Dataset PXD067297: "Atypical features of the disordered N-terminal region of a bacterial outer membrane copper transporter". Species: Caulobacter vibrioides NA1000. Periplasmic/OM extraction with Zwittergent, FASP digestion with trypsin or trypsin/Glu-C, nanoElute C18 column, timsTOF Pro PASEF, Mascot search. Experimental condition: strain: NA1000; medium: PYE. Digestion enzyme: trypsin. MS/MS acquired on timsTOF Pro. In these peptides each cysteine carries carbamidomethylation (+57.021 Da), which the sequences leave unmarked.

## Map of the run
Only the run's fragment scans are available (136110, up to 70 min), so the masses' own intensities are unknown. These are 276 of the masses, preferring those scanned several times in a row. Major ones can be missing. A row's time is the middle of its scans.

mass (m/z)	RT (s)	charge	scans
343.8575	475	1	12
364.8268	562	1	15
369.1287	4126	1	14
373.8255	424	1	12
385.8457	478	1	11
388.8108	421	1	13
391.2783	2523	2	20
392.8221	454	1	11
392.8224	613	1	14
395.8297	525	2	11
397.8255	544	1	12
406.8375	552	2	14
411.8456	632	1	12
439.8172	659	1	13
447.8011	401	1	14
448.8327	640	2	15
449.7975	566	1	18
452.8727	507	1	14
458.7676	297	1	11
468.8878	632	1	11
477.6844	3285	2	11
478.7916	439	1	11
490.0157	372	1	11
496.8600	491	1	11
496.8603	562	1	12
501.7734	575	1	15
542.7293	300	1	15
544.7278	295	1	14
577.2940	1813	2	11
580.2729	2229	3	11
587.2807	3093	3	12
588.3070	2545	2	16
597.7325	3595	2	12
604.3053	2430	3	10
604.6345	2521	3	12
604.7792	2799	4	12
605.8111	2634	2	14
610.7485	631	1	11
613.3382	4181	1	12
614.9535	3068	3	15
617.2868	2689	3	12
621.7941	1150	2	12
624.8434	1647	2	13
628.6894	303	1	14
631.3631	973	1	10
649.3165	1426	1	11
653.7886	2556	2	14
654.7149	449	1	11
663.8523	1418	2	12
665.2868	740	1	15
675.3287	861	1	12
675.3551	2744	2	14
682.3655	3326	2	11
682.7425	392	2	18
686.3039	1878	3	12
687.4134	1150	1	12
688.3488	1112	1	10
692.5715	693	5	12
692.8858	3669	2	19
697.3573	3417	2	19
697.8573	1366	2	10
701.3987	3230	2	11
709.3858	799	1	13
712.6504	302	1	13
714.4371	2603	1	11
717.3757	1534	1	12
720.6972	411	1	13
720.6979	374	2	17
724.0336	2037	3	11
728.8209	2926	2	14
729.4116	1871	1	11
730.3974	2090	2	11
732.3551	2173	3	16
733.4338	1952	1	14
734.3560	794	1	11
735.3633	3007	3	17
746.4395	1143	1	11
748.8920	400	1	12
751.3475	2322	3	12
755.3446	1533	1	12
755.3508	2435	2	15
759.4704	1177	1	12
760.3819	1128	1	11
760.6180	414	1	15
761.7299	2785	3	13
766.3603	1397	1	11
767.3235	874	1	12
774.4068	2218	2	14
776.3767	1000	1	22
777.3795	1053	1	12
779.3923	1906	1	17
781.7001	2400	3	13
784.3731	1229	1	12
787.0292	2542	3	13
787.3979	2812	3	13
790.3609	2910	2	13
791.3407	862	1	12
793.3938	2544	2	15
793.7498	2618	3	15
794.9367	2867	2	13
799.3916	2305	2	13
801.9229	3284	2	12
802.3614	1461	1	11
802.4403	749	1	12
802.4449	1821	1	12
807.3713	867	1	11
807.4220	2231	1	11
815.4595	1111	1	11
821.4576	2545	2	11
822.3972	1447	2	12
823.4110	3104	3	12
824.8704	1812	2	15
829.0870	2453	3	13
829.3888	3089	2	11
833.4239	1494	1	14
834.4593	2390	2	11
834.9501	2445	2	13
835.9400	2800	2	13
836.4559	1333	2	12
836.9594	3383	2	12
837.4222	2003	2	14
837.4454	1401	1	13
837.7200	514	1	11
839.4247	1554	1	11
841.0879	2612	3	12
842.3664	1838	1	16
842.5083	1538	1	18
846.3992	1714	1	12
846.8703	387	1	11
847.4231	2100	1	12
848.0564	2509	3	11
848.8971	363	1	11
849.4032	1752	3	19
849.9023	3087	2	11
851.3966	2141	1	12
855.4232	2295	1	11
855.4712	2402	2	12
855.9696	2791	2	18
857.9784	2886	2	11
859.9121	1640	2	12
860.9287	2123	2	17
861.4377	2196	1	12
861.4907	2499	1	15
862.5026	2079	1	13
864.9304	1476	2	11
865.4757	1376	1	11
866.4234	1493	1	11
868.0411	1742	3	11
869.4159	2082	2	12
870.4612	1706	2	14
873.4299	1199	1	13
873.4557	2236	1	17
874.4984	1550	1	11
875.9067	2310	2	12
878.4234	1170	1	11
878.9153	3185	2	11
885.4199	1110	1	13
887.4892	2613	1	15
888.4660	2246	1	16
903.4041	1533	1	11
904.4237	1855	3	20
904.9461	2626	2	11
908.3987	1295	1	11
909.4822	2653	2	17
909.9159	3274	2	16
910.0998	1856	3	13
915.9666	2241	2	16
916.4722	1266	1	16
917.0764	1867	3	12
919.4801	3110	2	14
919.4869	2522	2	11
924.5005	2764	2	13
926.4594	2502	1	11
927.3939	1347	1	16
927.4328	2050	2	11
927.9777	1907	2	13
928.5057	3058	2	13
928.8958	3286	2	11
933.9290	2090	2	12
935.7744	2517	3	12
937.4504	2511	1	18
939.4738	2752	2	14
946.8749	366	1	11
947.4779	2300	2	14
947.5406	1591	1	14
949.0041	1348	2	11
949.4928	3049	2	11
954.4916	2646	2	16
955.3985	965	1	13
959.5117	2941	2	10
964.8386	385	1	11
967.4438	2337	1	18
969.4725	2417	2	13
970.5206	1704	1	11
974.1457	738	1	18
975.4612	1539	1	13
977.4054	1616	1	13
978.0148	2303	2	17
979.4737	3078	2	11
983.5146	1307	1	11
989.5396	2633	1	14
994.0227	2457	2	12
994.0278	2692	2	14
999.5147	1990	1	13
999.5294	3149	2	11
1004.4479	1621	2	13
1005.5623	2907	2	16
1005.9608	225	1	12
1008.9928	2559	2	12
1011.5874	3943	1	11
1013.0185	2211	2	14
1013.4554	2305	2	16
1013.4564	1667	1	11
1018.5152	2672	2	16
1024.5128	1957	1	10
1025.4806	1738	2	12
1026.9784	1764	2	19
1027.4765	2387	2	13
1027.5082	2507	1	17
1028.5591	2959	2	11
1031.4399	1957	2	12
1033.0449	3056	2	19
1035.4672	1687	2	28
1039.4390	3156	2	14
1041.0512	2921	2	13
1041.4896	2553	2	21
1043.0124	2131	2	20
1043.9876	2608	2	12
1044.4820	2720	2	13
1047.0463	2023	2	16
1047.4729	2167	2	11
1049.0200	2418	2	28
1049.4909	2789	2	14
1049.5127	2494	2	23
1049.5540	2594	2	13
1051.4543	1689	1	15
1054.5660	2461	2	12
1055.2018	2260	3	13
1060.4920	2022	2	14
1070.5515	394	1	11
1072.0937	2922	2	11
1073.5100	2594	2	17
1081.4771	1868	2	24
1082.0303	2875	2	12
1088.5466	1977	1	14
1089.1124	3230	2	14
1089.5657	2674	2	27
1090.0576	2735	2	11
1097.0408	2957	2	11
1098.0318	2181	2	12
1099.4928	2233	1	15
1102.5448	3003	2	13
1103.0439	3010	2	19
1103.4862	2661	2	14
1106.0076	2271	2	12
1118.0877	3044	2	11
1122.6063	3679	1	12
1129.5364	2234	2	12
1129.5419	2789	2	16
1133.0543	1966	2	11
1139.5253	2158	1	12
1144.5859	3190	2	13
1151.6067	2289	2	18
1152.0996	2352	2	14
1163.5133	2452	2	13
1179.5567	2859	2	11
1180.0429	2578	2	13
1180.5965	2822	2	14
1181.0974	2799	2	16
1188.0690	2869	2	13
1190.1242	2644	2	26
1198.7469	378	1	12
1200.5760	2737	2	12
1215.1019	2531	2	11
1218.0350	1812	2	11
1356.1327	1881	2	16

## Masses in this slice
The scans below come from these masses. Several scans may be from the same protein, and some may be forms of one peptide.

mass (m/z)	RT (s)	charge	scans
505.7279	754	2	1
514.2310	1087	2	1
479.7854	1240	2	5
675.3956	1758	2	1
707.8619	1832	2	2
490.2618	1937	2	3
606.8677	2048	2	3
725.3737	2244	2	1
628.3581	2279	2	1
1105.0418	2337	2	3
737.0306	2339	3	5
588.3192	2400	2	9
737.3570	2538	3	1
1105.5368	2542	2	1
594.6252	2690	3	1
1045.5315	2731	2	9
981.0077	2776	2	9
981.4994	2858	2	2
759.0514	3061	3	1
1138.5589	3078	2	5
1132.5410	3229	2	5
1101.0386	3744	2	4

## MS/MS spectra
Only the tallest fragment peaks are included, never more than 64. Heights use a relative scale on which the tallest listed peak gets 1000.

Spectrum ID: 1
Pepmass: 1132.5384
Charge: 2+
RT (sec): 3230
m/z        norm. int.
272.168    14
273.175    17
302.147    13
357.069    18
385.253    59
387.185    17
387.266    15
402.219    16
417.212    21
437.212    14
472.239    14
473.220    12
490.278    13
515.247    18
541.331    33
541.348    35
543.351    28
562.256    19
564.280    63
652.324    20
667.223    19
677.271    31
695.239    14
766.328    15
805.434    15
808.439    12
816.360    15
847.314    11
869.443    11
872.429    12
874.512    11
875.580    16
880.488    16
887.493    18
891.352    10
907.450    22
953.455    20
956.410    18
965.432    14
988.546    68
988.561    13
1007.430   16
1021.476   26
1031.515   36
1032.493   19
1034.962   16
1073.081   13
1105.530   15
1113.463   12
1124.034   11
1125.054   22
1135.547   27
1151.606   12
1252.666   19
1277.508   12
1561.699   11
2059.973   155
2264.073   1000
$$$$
Identified fragments: 272.168 y2+ +PR; 385.253 y3+ +L; 541.348 y5+ +GV; 874.512 y8+ +GLY; 988.561 y9+ +N; 1151.606 y10+ +Y; 1252.666 y11+ +T; 2059.973 y18+; 302.147 b3+ +GFP; 564.280 b5+ +VY; 766.328 b7+ +SD; 1113.463 b10+ +DMT; 1021.476 y18-H2O++; 1124.034 parent-NH3++; 2264.073 parent+; 677.271 int(PVYSDD)
Shortlist:
1) GFPVYSDDMTYNGLYGVLPR (confidence 0.99)
Protein: TonB-dependent receptor (CCNA_03023, A0A0H3CAJ6)

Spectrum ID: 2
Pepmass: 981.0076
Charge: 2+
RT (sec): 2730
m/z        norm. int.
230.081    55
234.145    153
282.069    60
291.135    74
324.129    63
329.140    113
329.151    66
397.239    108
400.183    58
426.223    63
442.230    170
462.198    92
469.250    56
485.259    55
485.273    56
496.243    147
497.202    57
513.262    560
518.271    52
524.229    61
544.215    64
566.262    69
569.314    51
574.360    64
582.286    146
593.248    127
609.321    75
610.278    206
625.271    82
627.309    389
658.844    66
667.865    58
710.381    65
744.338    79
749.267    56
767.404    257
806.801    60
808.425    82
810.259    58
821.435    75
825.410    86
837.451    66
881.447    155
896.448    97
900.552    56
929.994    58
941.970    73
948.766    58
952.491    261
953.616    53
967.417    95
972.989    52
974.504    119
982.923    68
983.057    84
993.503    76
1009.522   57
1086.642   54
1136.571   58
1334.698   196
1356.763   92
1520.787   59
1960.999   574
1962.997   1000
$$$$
Identified fragments: 496.243 y4+; 710.381 y6+ +TL; 767.404 y7+ +G; 881.447 y8+ +N; 952.491 y9+ +A; 1334.698 y13+; 667.865 y13++; 230.081 b2+ +DN; 329.140 b3+ +V; 442.230 b4+ +L; 513.262 b5+ +A; 627.309 b6+ +N; 825.410 b8+ +PT; 896.448 b9+ +A; 1009.522 b10+ +L; 658.844 y13-H2O++; 808.425 y16-NH3++; 610.278 b6-NH3+; 485.273 a5+; 1960.999 parent+
Shortlist:
1) DNVLANPTALANGTLSAYR (confidence 0.99)
Protein: TonB-dependent receptor (CCNA_03023, A0A0H3CAJ6)

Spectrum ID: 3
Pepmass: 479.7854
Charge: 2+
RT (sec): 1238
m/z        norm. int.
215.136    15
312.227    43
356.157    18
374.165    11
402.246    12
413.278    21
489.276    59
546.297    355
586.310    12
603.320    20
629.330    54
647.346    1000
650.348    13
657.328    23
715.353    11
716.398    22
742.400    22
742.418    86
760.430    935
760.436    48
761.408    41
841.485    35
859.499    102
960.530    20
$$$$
Identified fragments: 402.246 y3+ +QVR; 489.276 y4+ +S; 546.297 y5+ +G; 647.346 y6+ +T; 760.430 y7+ +I; 859.499 y8+ +V; 312.227 b3+ +VVI; 413.278 b4+ +T; 629.330 y6-H2O+; 742.418 y7-H2O+; 841.485 y8-H2O+; 374.165 int(TGSQ)
Shortlist:
1) VVITGSQVR (confidence 0.99)
Protein: TonB-dependent receptor (CCNA_03023, A0A0H3CAJ6)

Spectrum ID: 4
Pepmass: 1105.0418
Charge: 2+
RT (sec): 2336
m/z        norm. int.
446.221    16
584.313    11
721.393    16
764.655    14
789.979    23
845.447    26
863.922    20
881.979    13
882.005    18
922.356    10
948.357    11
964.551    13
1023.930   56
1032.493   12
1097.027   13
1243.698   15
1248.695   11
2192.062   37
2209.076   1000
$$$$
Identified fragments: 446.221 y4+; 721.393 y6+ +FK; 1243.698 y12+; 948.357 b10-H2O+; 2209.076 parent+
Shortlist:
1) NGAYDGDATTPALAAVFKPSDK (confidence 0.60)
Protein: TonB-dependent receptor (CCNA_03023, A0A0H3CAJ6), if the peptide is right

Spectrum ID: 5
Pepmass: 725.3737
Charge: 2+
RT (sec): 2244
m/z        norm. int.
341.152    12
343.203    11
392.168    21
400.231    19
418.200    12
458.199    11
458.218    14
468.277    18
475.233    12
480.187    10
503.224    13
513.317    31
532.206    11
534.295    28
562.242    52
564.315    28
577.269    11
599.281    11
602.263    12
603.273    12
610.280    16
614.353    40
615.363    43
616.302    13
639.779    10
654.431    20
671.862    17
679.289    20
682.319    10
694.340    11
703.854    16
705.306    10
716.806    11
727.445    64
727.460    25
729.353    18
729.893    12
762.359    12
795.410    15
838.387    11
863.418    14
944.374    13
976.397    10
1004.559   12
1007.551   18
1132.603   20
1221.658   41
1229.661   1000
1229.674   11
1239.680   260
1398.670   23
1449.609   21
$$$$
Identified fragments: 343.203 y3+ +APR; 400.231 y4+ +G; 513.317 y5+ +L; 614.353 y6+ +T; 727.445 y7+ +L; 1004.559 y9+ +NY; 1132.603 y11+ +GA; 1229.661 y12+ +P; 705.306 b7-H2O+; 503.224 int(PGANY)
Shortlist:
1) GYPGANYLTLGAPR (confidence 0.99)
Protein: TonB-dependent receptor (CCNA_03023, A0A0H3CAJ6)

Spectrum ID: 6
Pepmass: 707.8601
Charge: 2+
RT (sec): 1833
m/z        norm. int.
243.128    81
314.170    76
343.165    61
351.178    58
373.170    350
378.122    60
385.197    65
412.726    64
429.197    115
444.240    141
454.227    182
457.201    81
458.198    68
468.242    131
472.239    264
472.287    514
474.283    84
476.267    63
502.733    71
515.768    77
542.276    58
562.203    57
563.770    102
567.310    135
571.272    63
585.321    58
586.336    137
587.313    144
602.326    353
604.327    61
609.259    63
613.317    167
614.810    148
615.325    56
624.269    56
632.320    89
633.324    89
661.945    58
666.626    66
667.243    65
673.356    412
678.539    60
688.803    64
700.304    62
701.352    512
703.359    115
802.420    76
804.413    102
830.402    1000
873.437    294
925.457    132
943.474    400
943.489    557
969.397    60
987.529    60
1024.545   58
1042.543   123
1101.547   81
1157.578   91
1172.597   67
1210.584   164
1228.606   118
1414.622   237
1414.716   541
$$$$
Identified fragments: 472.287 y4+; 587.313 y5+ +D; 701.352 y6+ +N; 351.178 y6++; 830.402 y7+ +Q(deam); 943.489 y8+ +L; 1042.543 y9+ +V; 1157.578 y10+ +D; 1228.606 y11+ +A; 614.810 y11++; 373.170 b4+; 472.239 b5+ +V; 585.321 b6+ +L; 1024.545 y9-H2O+; 454.227 b5-H2O+; 567.310 b6-H2O+; 444.240 a5+; 1414.716 parent+
Shortlist:
1) SVADVLQ(deam)NDPTVR (confidence 0.99)
Protein: TonB-dependent receptor (CCNA_03023, A0A0H3CAJ6)

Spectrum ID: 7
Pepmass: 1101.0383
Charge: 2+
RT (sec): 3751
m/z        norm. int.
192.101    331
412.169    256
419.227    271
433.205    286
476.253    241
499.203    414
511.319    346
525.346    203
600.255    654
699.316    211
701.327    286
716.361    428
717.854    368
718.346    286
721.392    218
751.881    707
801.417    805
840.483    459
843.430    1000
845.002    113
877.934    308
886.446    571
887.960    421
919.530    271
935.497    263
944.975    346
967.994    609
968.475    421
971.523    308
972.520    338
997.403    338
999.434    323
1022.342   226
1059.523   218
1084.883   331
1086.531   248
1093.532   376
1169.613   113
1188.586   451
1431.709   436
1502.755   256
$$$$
Identified fragments: 412.169 y3+ +YTE; 499.203 y4+ +S; 600.255 y5+ +T; 699.316 y6+ +V; 511.319 b6+; 840.483 b9+ +LDT; 971.523 b10+ +M; 1086.531 b11+ +D; 1431.709 b14+ +TPF; 1502.755 b15+ +A; 419.227 int(FAVT); 972.520 b10+ 13C
Shortlist:
1) VGLLGALDTMDTPFAVTSYTE (confidence 0.90)
Protein: TonB-dependent receptor (CCNA_03023, A0A0H3CAJ6)

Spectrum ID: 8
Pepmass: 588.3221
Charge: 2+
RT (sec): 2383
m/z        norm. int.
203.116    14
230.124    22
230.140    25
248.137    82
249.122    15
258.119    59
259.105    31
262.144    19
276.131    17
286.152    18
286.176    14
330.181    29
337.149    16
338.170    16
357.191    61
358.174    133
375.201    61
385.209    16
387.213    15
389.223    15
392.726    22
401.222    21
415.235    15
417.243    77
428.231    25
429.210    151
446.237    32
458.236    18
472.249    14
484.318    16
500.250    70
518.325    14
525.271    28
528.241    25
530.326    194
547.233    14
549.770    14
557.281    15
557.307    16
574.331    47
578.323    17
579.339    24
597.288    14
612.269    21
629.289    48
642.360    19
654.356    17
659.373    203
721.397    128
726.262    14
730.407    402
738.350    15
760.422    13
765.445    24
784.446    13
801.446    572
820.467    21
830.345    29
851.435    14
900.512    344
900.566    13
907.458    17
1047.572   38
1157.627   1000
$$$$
Identified fragments: 417.243 y3+ +IER; 530.326 y4+ +L; 659.373 y5+ +E; 730.407 y6+ +A; 801.446 y7+ +A; 401.222 y7++; 900.512 y8+ +V; 1047.572 y9+ +F; 276.131 b2+ +QF; 375.201 b3+ +V; 446.237 b4+ +A; 286.152 y2-H2O+; 258.119 b2-H2O+; 259.105 b2-NH3+; 357.191 b3-H2O+; 358.174 b3-NH3+; 428.231 b4-H2O+; 429.210 b4-NH3+; 500.250 b5-NH3+; 629.289 b6-NH3+; 248.137 a2+
Shortlist:
1) QFVAAELIER (confidence 0.99)
Protein: TonB-dependent receptor (CCNA_03023, A0A0H3CAJ6)

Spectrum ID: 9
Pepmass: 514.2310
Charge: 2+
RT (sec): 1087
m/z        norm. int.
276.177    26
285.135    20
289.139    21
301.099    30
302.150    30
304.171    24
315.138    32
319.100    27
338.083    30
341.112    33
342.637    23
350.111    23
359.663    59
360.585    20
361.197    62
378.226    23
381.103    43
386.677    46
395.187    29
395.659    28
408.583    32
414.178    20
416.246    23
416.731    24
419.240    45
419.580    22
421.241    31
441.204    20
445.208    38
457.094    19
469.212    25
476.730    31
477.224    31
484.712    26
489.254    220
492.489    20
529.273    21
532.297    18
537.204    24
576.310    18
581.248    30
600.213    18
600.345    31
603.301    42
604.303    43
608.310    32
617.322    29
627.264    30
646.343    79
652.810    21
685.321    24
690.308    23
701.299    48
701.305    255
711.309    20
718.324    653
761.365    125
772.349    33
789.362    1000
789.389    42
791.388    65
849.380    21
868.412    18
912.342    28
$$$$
Identified fragments: 361.197 b3+ +RFG; 489.254 b4+ +Q; 603.301 b5+ +N; 302.150 b5++; 718.324 b6+ +D; 359.663 b6++; 789.362 b7+ +A; 395.187 b7++; 701.299 b6-NH3+; 772.349 b7-NH3+; 386.677 b7-NH3++; 276.177 a2+; 761.365 a7+
Shortlist:
1) RFGQNDAYG (confidence 0.90)
Protein: TonB-dependent receptor (CCNA_03023, A0A0H3CAJ6)

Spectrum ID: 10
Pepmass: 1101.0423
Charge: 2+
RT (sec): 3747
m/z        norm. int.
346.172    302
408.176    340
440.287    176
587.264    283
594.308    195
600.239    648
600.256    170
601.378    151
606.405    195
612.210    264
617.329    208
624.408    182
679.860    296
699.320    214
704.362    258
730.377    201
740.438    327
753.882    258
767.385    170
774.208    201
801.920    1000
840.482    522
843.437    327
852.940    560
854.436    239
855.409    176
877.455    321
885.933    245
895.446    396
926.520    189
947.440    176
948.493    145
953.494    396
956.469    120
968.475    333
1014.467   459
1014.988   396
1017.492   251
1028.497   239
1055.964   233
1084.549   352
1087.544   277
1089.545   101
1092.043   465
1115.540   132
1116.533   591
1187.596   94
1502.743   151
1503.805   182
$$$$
The same precursor as scan 7 and at about the same time. The peaks in common include scan 7's b9+, b15+, y5+ and y6+.
Identified fragments: 600.256 y5+; 699.320 y6+ +V; 440.287 b5+; 624.408 b7+ +AL; 840.482 b9+ +DT; 1187.596 b12+ +MDT; 1502.743 b15+ +PFA; 1092.043 parent-H2O++
Shortlist:
1) VGLLGALDTMDTPFAVTSYTE (confidence 0.90)
Protein: TonB-dependent receptor (CCNA_03023, A0A0H3CAJ6)

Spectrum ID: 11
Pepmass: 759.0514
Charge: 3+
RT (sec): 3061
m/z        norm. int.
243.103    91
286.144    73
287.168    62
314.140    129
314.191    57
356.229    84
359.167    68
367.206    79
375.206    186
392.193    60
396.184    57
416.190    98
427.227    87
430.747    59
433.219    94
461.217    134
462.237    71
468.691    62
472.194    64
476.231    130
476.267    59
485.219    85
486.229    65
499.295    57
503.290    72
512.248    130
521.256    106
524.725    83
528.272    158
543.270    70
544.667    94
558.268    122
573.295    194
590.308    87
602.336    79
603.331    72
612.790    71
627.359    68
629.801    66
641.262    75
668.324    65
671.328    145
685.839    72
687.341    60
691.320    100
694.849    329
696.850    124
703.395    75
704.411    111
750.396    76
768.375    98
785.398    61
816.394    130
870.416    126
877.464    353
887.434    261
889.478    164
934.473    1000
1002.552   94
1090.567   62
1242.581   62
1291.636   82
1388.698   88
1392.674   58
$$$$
Identified fragments: 375.206 y3+ +MPK; 602.336 y5+ +NL; 877.464 y8+ +GAF; 934.473 y9+ +G; 1090.567 y11+ +GV; 1291.636 y14+ +GGS; 1388.698 y15+ +P; 694.849 y15++; 314.140 b4+; 461.217 b5+ +F; 816.394 b9+; 887.434 b10+ +A; 1242.581 b15+; 685.839 y15-H2O++; 785.398 y18-H2O++; 870.416 b10-NH3+; 433.219 a5+
Shortlist:
1) GANAFLNGAAPGGSGVGGAFNLMPK (confidence 0.90)
Protein: TonB-dependent receptor (CCNA_03023, A0A0H3CAJ6)

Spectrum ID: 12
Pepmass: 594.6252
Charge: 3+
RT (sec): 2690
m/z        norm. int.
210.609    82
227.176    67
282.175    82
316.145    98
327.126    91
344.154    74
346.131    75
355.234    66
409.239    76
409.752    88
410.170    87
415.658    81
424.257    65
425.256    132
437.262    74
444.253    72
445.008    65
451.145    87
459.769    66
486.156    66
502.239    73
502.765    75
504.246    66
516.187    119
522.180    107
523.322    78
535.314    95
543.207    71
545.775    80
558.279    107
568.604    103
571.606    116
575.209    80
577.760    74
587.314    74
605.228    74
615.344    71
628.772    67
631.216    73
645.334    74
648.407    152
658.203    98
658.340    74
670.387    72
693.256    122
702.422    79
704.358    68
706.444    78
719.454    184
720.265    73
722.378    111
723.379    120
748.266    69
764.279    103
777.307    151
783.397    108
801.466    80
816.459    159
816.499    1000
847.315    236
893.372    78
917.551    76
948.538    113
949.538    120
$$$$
Identified fragments: 535.314 y5+; 648.407 y6+ +L; 719.454 y7+ +A; 816.499 y8+ +P; 917.551 y9+ +T; 693.256 b7+; 764.279 b8+ +A; 702.422 y7-NH3+; 847.315 b9-H2O+; 355.234 int(LAAV); 424.257 int(PALAA); 451.145 int(YDGD); 523.322 int(PALAAV)
Shortlist:
1) NGAYDGDATTPALAAVFK (confidence 0.90)
Protein: TonB-dependent receptor (CCNA_03023, A0A0H3CAJ6)

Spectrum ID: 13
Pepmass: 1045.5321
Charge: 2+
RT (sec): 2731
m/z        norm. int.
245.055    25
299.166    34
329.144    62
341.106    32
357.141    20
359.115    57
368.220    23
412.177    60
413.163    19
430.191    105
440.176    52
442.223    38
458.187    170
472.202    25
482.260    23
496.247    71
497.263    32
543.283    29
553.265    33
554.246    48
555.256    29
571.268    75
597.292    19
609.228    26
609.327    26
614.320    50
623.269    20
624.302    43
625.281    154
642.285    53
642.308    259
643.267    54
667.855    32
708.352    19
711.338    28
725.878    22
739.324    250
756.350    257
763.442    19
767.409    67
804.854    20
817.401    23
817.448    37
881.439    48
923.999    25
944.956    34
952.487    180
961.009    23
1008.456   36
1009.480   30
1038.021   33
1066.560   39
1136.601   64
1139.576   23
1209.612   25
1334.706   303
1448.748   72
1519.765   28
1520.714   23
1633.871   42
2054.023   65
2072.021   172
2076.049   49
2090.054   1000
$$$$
Compared with scan 2, the neutral mass is about 129.05 Da heavier. Recurring here: that scan's y4+, y7+, y8+, y9+, y13+ and y13++. Shifted by that mass: that scan's b3+ to 458.187 (b4+ here), b4+ to 571.268 (b5+ here), b5+ to 642.308 (b6+ here), b6+ to 756.350 (b7+ here).
Identified fragments: 496.247 y4+; 609.327 y5+ +L; 767.409 y7+ +GT; 881.439 y8+ +N; 952.487 y9+ +A; 1136.601 y11+ +AL; 1334.706 y13+ +PT; 667.855 y13++; 1448.748 y14+ +N; 1519.765 y15+ +A; 359.115 b3+ +EDN; 458.187 b4+ +V; 571.268 b5+ +L; 642.308 b6+ +A; 756.350 b7+ +N; 1209.612 b12+; 341.106 b3-H2O+; 440.176 b4-H2O+; 553.265 b5-H2O+; 554.246 b5-NH3+; 624.302 b6-H2O+; 625.281 b6-NH3+; 739.324 b7-NH3+; 1008.456 b10-NH3+; 430.191 a4+; 2090.054 parent+; 329.144 int(DNV)
Shortlist:
1) EDNVLANPTALANGTLSAYR (confidence 0.99)
Protein: TonB-dependent receptor (CCNA_03023, A0A0H3CAJ6)

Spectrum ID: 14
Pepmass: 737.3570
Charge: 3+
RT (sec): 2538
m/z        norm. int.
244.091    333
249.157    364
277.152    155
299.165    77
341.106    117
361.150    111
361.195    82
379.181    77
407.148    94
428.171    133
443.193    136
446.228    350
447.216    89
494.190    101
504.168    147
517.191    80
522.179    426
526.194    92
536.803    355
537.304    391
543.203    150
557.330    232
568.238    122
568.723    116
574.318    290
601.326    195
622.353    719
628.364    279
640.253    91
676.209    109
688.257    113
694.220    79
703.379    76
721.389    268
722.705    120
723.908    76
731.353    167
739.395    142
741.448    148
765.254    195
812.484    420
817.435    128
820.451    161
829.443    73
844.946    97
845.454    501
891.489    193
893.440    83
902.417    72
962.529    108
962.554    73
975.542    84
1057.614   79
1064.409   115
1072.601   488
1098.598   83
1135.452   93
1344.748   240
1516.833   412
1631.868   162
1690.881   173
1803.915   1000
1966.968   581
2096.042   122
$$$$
Identified fragments: 446.228 y4+; 574.318 y5+ +K; 721.389 y6+ +F; 361.195 y6++; 820.451 y7+ +V; 891.489 y8+ +A; 962.529 y9+ +A; 622.353 y12++ +PAL; 1344.748 y13+ +T; 1516.833 y15+ +AT; 1631.868 y16+ +D; 844.946 y17++ +G; 1803.915 y18+ +D; 1966.968 y19+ +Y; 244.091 b3+ +N(deam)GA; 522.179 b5+ +YD; 694.220 b7+ +GD; 765.254 b8+ +A; 1064.409 b11+ +TTP; 1135.452 b12+ +A; 703.379 y6-H2O+; 1057.614 y10-H2O+; 893.440 y18-H2O++; 504.168 b5-H2O+; 676.209 b7-H2O+; 494.190 a5+; 731.353 parent-H2O+++
Shortlist:
1) N(deam)GAYDGDATTPALAAVFKPSDK (confidence 0.95)
Protein: TonB-dependent receptor (CCNA_03023, A0A0H3CAJ6)

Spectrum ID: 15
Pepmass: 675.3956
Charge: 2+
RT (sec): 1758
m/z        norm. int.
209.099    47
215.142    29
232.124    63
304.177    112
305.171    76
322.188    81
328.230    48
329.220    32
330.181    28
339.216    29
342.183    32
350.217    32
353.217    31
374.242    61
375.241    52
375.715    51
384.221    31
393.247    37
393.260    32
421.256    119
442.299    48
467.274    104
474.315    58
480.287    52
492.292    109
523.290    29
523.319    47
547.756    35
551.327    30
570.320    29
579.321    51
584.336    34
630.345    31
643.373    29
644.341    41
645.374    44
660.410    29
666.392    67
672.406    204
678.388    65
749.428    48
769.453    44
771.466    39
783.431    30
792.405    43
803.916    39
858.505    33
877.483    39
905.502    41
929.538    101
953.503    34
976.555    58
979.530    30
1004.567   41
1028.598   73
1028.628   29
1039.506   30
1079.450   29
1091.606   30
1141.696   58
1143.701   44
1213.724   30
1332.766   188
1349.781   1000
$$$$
Identified fragments: 374.242 y3+ +NLK; 672.406 y6+ +AQV; 771.466 y7+ +V; 858.505 y8+ +S; 929.538 y9+ +A; 1028.598 y10+ +V; 1141.696 y11+ +L; 209.099 b2+ +HA; 322.188 b3+ +L; 421.256 b4+ +V; 492.292 b5+ +A; 579.321 b6+ +S; 678.388 b7+ +V; 749.428 b8+ +A; 877.483 b9+ +Q; 976.555 b10+ +V; 584.336 y5-NH3+; 304.177 b3-H2O+; 393.260 a4+; 551.327 a6+; 666.392 parent-H2O++; 1349.781 parent+
Shortlist:
1) HALVASVAQVNLK (confidence 0.99)
Protein: TonB-dependent receptor (CCNA_03023, A0A0H3CAJ6)

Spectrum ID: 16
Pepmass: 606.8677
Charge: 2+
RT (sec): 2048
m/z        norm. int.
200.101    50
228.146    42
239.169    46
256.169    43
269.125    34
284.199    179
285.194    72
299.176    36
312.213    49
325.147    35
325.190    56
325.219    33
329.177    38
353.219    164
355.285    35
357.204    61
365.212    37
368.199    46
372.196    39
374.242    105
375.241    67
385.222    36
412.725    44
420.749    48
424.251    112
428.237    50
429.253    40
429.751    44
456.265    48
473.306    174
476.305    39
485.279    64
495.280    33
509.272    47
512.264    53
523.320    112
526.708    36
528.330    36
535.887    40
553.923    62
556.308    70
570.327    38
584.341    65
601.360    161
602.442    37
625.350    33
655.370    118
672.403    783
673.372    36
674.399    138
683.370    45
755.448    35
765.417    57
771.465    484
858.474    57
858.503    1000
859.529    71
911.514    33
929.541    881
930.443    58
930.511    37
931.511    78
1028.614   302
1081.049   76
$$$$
Compared with scan 15, the neutral mass is about 137.06 Da lighter. Recurring here: that scan's y3+, y6+, y7+, y8+, y9+ and y10+. Shifted by that mass: that scan's b4+ to 284.199 (b3+ here).
Identified fragments: 374.242 y3+ +NLK; 473.306 y4+ +V; 601.360 y5+ +Q; 672.403 y6+ +A; 771.465 y7+ +V; 858.503 y8+ +S; 429.751 y8++; 929.541 y9+ +A; 1028.614 y10+ +V; 284.199 b3+ +ALV; 584.341 y5-NH3+; 655.370 y6-NH3+; 420.749 y8-H2O++; 911.514 y9-H2O+; 456.265 y9-H2O++; 424.251 b5-H2O+; 523.320 b6-H2O+; 200.101 int(AQ)
Shortlist:
1) ALVASVAQVNLK (confidence 0.99)
Protein: TonB-dependent receptor (CCNA_03023, A0A0H3CAJ6)

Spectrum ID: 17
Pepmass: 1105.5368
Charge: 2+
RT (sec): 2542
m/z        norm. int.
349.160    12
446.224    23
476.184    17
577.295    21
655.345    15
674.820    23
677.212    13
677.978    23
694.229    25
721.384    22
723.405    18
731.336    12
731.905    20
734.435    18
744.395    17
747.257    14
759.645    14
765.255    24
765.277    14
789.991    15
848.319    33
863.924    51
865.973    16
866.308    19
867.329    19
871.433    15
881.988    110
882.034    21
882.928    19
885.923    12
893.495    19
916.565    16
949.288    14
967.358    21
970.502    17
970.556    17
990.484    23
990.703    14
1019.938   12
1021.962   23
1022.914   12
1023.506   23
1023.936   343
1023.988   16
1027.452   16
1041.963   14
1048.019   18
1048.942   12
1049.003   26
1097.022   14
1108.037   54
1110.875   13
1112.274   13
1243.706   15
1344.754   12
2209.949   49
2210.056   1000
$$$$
The same neutral mass as scan 14, in a different charge state and at about the same time. The peaks in common include that scan's b7+, y4+, y6+ and y13+.
Identified fragments: 446.224 y4+; 721.384 y6+ +FK; 1243.706 y12+; 1344.754 y13+ +T; 723.405 y14++ +T; 1048.019 y21++; 694.229 b7+; 765.277 b8+ +A; 866.308 b9+ +T; 967.358 b10+ +T; 882.928 b18++; 677.212 b7-NH3+; 747.257 b8-H2O+; 848.319 b9-H2O+; 1023.988 b21-NH3++; 1097.022 parent-NH3++; 2210.056 parent+
Shortlist:
1) N(deam)GAYDGDATTPALAAVFKPSDK (confidence 0.90)
Protein: TonB-dependent receptor (CCNA_03023, A0A0H3CAJ6)

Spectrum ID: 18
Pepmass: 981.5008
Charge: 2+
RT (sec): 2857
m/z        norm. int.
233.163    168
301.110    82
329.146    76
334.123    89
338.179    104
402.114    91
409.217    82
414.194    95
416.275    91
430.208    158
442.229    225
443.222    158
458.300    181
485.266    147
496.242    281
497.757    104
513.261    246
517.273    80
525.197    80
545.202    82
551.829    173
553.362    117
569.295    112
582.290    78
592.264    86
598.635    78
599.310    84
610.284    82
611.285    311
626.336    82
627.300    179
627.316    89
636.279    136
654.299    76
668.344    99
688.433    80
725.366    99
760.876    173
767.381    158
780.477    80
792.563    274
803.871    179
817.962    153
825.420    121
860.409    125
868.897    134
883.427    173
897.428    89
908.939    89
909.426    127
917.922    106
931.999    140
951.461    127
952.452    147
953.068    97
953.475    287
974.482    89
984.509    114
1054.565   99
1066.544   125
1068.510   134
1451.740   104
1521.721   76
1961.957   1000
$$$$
Identified fragments: 338.179 y2+ +YR; 409.217 y3+ +A; 496.242 y4+ +S; 953.475 y9+; 1066.544 y10+ +L; 569.295 y11++ +A; 668.344 y13++ +PT; 725.366 y14++ +N; 760.876 y15++ +A; 329.146 b3+ +DNV; 442.229 b4+ +L; 513.261 b5+ +A; 627.316 b6+ +N; 825.420 b8+ +PT; 610.284 b6-NH3+; 485.266 a5+; 599.310 a6+
Shortlist:
1) DNVLANPTALADGTLSAYR (confidence 0.99)
Protein: TonB-dependent receptor (CCNA_03023, A0A0H3CAJ6) (or a close relative)

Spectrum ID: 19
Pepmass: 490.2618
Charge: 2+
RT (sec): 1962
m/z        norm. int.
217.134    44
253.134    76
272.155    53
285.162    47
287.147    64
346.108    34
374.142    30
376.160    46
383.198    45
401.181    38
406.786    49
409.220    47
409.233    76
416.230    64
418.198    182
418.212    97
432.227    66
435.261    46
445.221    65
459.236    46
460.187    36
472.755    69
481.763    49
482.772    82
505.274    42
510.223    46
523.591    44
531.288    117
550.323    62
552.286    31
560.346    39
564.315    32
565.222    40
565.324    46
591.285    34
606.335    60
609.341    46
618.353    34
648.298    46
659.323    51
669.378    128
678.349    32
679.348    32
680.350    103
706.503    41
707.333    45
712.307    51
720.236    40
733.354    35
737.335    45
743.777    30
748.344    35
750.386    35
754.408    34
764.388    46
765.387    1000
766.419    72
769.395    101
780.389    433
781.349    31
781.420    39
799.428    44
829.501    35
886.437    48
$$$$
Identified fragments: 418.198 y3+ +NER; 531.288 y4+ +L; 678.349 y5+ +F; 765.387 y6+ +S; 383.198 y6++; 401.181 y3-NH3+
Shortlist:
1) TLSFLNER (confidence 0.95)
Protein: TonB-dependent receptor (CCNA_03023, A0A0H3CAJ6)

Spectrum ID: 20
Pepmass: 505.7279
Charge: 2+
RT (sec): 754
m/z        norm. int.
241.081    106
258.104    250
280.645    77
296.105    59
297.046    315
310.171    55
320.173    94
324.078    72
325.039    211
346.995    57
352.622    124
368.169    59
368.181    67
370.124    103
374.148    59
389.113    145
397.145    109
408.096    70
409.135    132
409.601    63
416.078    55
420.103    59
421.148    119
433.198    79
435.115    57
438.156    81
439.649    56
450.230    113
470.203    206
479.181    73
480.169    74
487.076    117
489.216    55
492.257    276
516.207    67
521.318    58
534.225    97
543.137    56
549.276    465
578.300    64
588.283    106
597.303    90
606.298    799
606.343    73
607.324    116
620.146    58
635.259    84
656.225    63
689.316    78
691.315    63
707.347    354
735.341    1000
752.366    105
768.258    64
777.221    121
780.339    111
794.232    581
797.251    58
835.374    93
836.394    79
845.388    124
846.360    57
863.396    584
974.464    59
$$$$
Identified fragments: 320.173 b2+ +RY; 492.257 b4+ +TA; 549.276 b5+ +G; 606.298 b6+ +G; 735.341 b7+ +E; 368.169 b7++; 863.396 b8+ +Q; 258.104 y2-H2O+; 588.283 b6-H2O+; 845.388 b8-H2O+; 846.360 b8-NH3+; 578.300 a6+; 707.347 a7+
Shortlist:
1) RYTAGGEQE (confidence 0.98)
Protein: TonB-dependent receptor (CCNA_03023, A0A0H3CAJ6)

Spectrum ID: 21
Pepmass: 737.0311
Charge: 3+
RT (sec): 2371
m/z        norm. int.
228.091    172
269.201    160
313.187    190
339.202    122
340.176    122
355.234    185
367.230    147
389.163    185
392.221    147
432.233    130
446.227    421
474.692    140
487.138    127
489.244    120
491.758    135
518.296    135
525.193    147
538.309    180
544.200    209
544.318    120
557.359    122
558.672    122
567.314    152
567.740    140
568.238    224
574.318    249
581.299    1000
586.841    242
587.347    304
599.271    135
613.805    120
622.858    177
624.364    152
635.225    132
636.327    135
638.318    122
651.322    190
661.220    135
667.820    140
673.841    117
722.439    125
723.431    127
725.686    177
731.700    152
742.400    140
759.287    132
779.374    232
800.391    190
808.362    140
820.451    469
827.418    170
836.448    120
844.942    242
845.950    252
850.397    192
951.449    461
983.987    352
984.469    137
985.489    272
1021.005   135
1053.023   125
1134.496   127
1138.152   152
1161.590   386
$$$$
Against scan 14, this peptide measures about 0.98 Da lighter. Shared peaks include that scan's y4+, y5+, y7+ and y17++.
Identified fragments: 446.227 y4+; 574.318 y5+ +K; 820.451 y7+ +VF; 538.309 y10++ +LAA; 844.942 y17++; 983.987 y19++ +YD
Shortlist:
1) NGAYDGDATTPALAAVFKPSDK (confidence 0.90)
Protein: TonB-dependent receptor (CCNA_03023, A0A0H3CAJ6)

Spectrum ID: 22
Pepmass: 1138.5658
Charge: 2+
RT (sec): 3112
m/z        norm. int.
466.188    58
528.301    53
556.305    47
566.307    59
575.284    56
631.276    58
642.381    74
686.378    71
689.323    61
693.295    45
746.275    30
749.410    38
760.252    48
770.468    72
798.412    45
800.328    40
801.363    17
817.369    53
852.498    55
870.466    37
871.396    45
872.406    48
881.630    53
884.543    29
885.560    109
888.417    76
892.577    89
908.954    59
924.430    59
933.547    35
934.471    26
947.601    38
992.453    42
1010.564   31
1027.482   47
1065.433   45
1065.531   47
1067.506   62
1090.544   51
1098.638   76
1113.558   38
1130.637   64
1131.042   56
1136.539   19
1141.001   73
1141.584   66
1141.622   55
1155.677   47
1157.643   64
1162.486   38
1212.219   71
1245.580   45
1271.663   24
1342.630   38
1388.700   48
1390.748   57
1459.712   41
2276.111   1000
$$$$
Identified fragments: 749.410 y6+; 934.471 y9+ +GGA; 1388.700 y15+; 1459.712 y16+ +A; 575.284 b6+; 689.323 b7+ +N; 817.369 b9+ +GA; 888.417 b10+ +A; 1342.630 b16+; 1065.531 y23-H2O++; 871.396 b10-NH3+; 2276.111 parent+; 872.406 b10-NH3+ 13C
Shortlist:
1) GAN(deam)AFLNGAAPGGSGVGGAFNLMPK (confidence 0.45)
2) GANAFLN(deam)GAAPGGSGVGGAFNLMPK (confidence 0.30)
Protein: TonB-dependent receptor (CCNA_03023, A0A0H3CAJ6), if the peptide is right

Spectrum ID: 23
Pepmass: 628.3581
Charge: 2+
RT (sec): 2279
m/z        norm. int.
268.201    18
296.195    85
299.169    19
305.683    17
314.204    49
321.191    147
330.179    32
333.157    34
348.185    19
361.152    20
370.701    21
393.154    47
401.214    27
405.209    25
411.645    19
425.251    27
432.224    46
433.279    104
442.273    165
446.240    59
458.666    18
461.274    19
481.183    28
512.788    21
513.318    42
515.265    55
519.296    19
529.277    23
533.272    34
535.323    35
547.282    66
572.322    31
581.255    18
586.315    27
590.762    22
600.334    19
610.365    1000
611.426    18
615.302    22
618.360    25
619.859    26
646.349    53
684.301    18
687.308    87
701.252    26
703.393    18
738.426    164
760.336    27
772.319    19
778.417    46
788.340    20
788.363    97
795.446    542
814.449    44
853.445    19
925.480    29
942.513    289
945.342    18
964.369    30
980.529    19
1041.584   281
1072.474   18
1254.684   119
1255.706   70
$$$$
Identified fragments: 442.273 y4+; 513.318 y5+ +A; 610.365 y6+ +P; 305.683 y6++; 738.426 y7+ +Q; 795.446 y8+ +G; 942.513 y9+ +F; 1041.584 y10+ +V; 314.204 b3+ +LTV; 461.274 b4+ +F; 646.349 b6+ +GQ; 814.449 b8+ +PA; 425.251 y4-NH3+; 778.417 y8-NH3+; 925.480 y9-NH3+; 512.788 y10-NH3++; 296.195 b3-H2O+; 433.279 a4+; 618.360 a6+; 619.859 parent-NH3++; 1255.706 parent+; 333.157 int(FGQ); 405.209 int(TVFG); 432.224 int(VFGQ)
Shortlist:
1) LTVFGQPAPGLR (confidence 0.99)
Protein: TonB-dependent receptor (CCNA_03023, A0A0H3CAJ6)

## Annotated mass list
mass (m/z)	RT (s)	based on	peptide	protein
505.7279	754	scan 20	RYTAGGEQE	TonB-dependent receptor (A0A0H3CAJ6)
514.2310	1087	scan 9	RFGQNDAYG	TonB-dependent receptor (A0A0H3CAJ6)
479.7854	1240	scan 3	VVITGSQVR	TonB-dependent receptor (A0A0H3CAJ6)
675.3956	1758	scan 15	HALVASVAQVNLK	TonB-dependent receptor (A0A0H3CAJ6)
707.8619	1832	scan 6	SVADVLQ(deam)NDPTVR	TonB-dependent receptor (A0A0H3CAJ6)
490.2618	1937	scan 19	TLSFLNER	TonB-dependent receptor (A0A0H3CAJ6)
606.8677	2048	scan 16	ALVASVAQVNLK	TonB-dependent receptor (A0A0H3CAJ6)
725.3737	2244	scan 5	GYPGANYLTLGAPR	TonB-dependent receptor (A0A0H3CAJ6)
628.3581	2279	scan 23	LTVFGQPAPGLR	TonB-dependent receptor (A0A0H3CAJ6)
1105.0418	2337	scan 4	NGAYDGDATTPALAAVFKPSDK (uncertain)	TonB-dependent receptor (A0A0H3CAJ6), if the peptide is right
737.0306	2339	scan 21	NGAYDGDATTPALAAVFKPSDK	TonB-dependent receptor (A0A0H3CAJ6)
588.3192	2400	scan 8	QFVAAELIER	TonB-dependent receptor (A0A0H3CAJ6)
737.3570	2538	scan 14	N(deam)GAYDGDATTPALAAVFKPSDK	TonB-dependent receptor (A0A0H3CAJ6)
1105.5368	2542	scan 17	N(deam)GAYDGDATTPALAAVFKPSDK	TonB-dependent receptor (A0A0H3CAJ6)
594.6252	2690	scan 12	NGAYDGDATTPALAAVFK	TonB-dependent receptor (A0A0H3CAJ6)
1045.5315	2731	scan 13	EDNVLANPTALANGTLSAYR	TonB-dependent receptor (A0A0H3CAJ6)
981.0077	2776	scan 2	DNVLANPTALANGTLSAYR	TonB-dependent receptor (A0A0H3CAJ6)
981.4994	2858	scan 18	DNVLANPTALADGTLSAYR	TonB-dependent receptor (A0A0H3CAJ6) (or a close relative)
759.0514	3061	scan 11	GANAFLNGAAPGGSGVGGAFNLMPK	TonB-dependent receptor (A0A0H3CAJ6)
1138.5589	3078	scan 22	GAN(deam)AFLNGAAPGGSGVGGAFNLMPK (only a guess)	TonB-dependent receptor (A0A0H3CAJ6), if the peptide is right
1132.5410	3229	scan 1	GFPVYSDDMTYNGLYGVLPR	TonB-dependent receptor (A0A0H3CAJ6)
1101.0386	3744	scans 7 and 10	VGLLGALDTMDTPFAVTSYTE	TonB-dependent receptor (A0A0H3CAJ6)

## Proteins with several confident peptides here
- Scans 1, 2, 3, 5, 6, 7, 8, 9, 10, 11, 12, 13, 14, 15, 16, 17, 18, 19, 20, 21 and 23: 18 peptides of TonB-dependent receptor (CCNA_03023, A0A0H3CAJ6). These scans cover residues 35-43, 59-79, 89-101, 117-146, 152-176, 205-213, 323-342, 369-381, 436-443, 468-489, 563-571, 577-588 and 698-711 of its 721 residues. 1 of the peptides could also come from a close relative. Scans 4 and 22 may belong here too.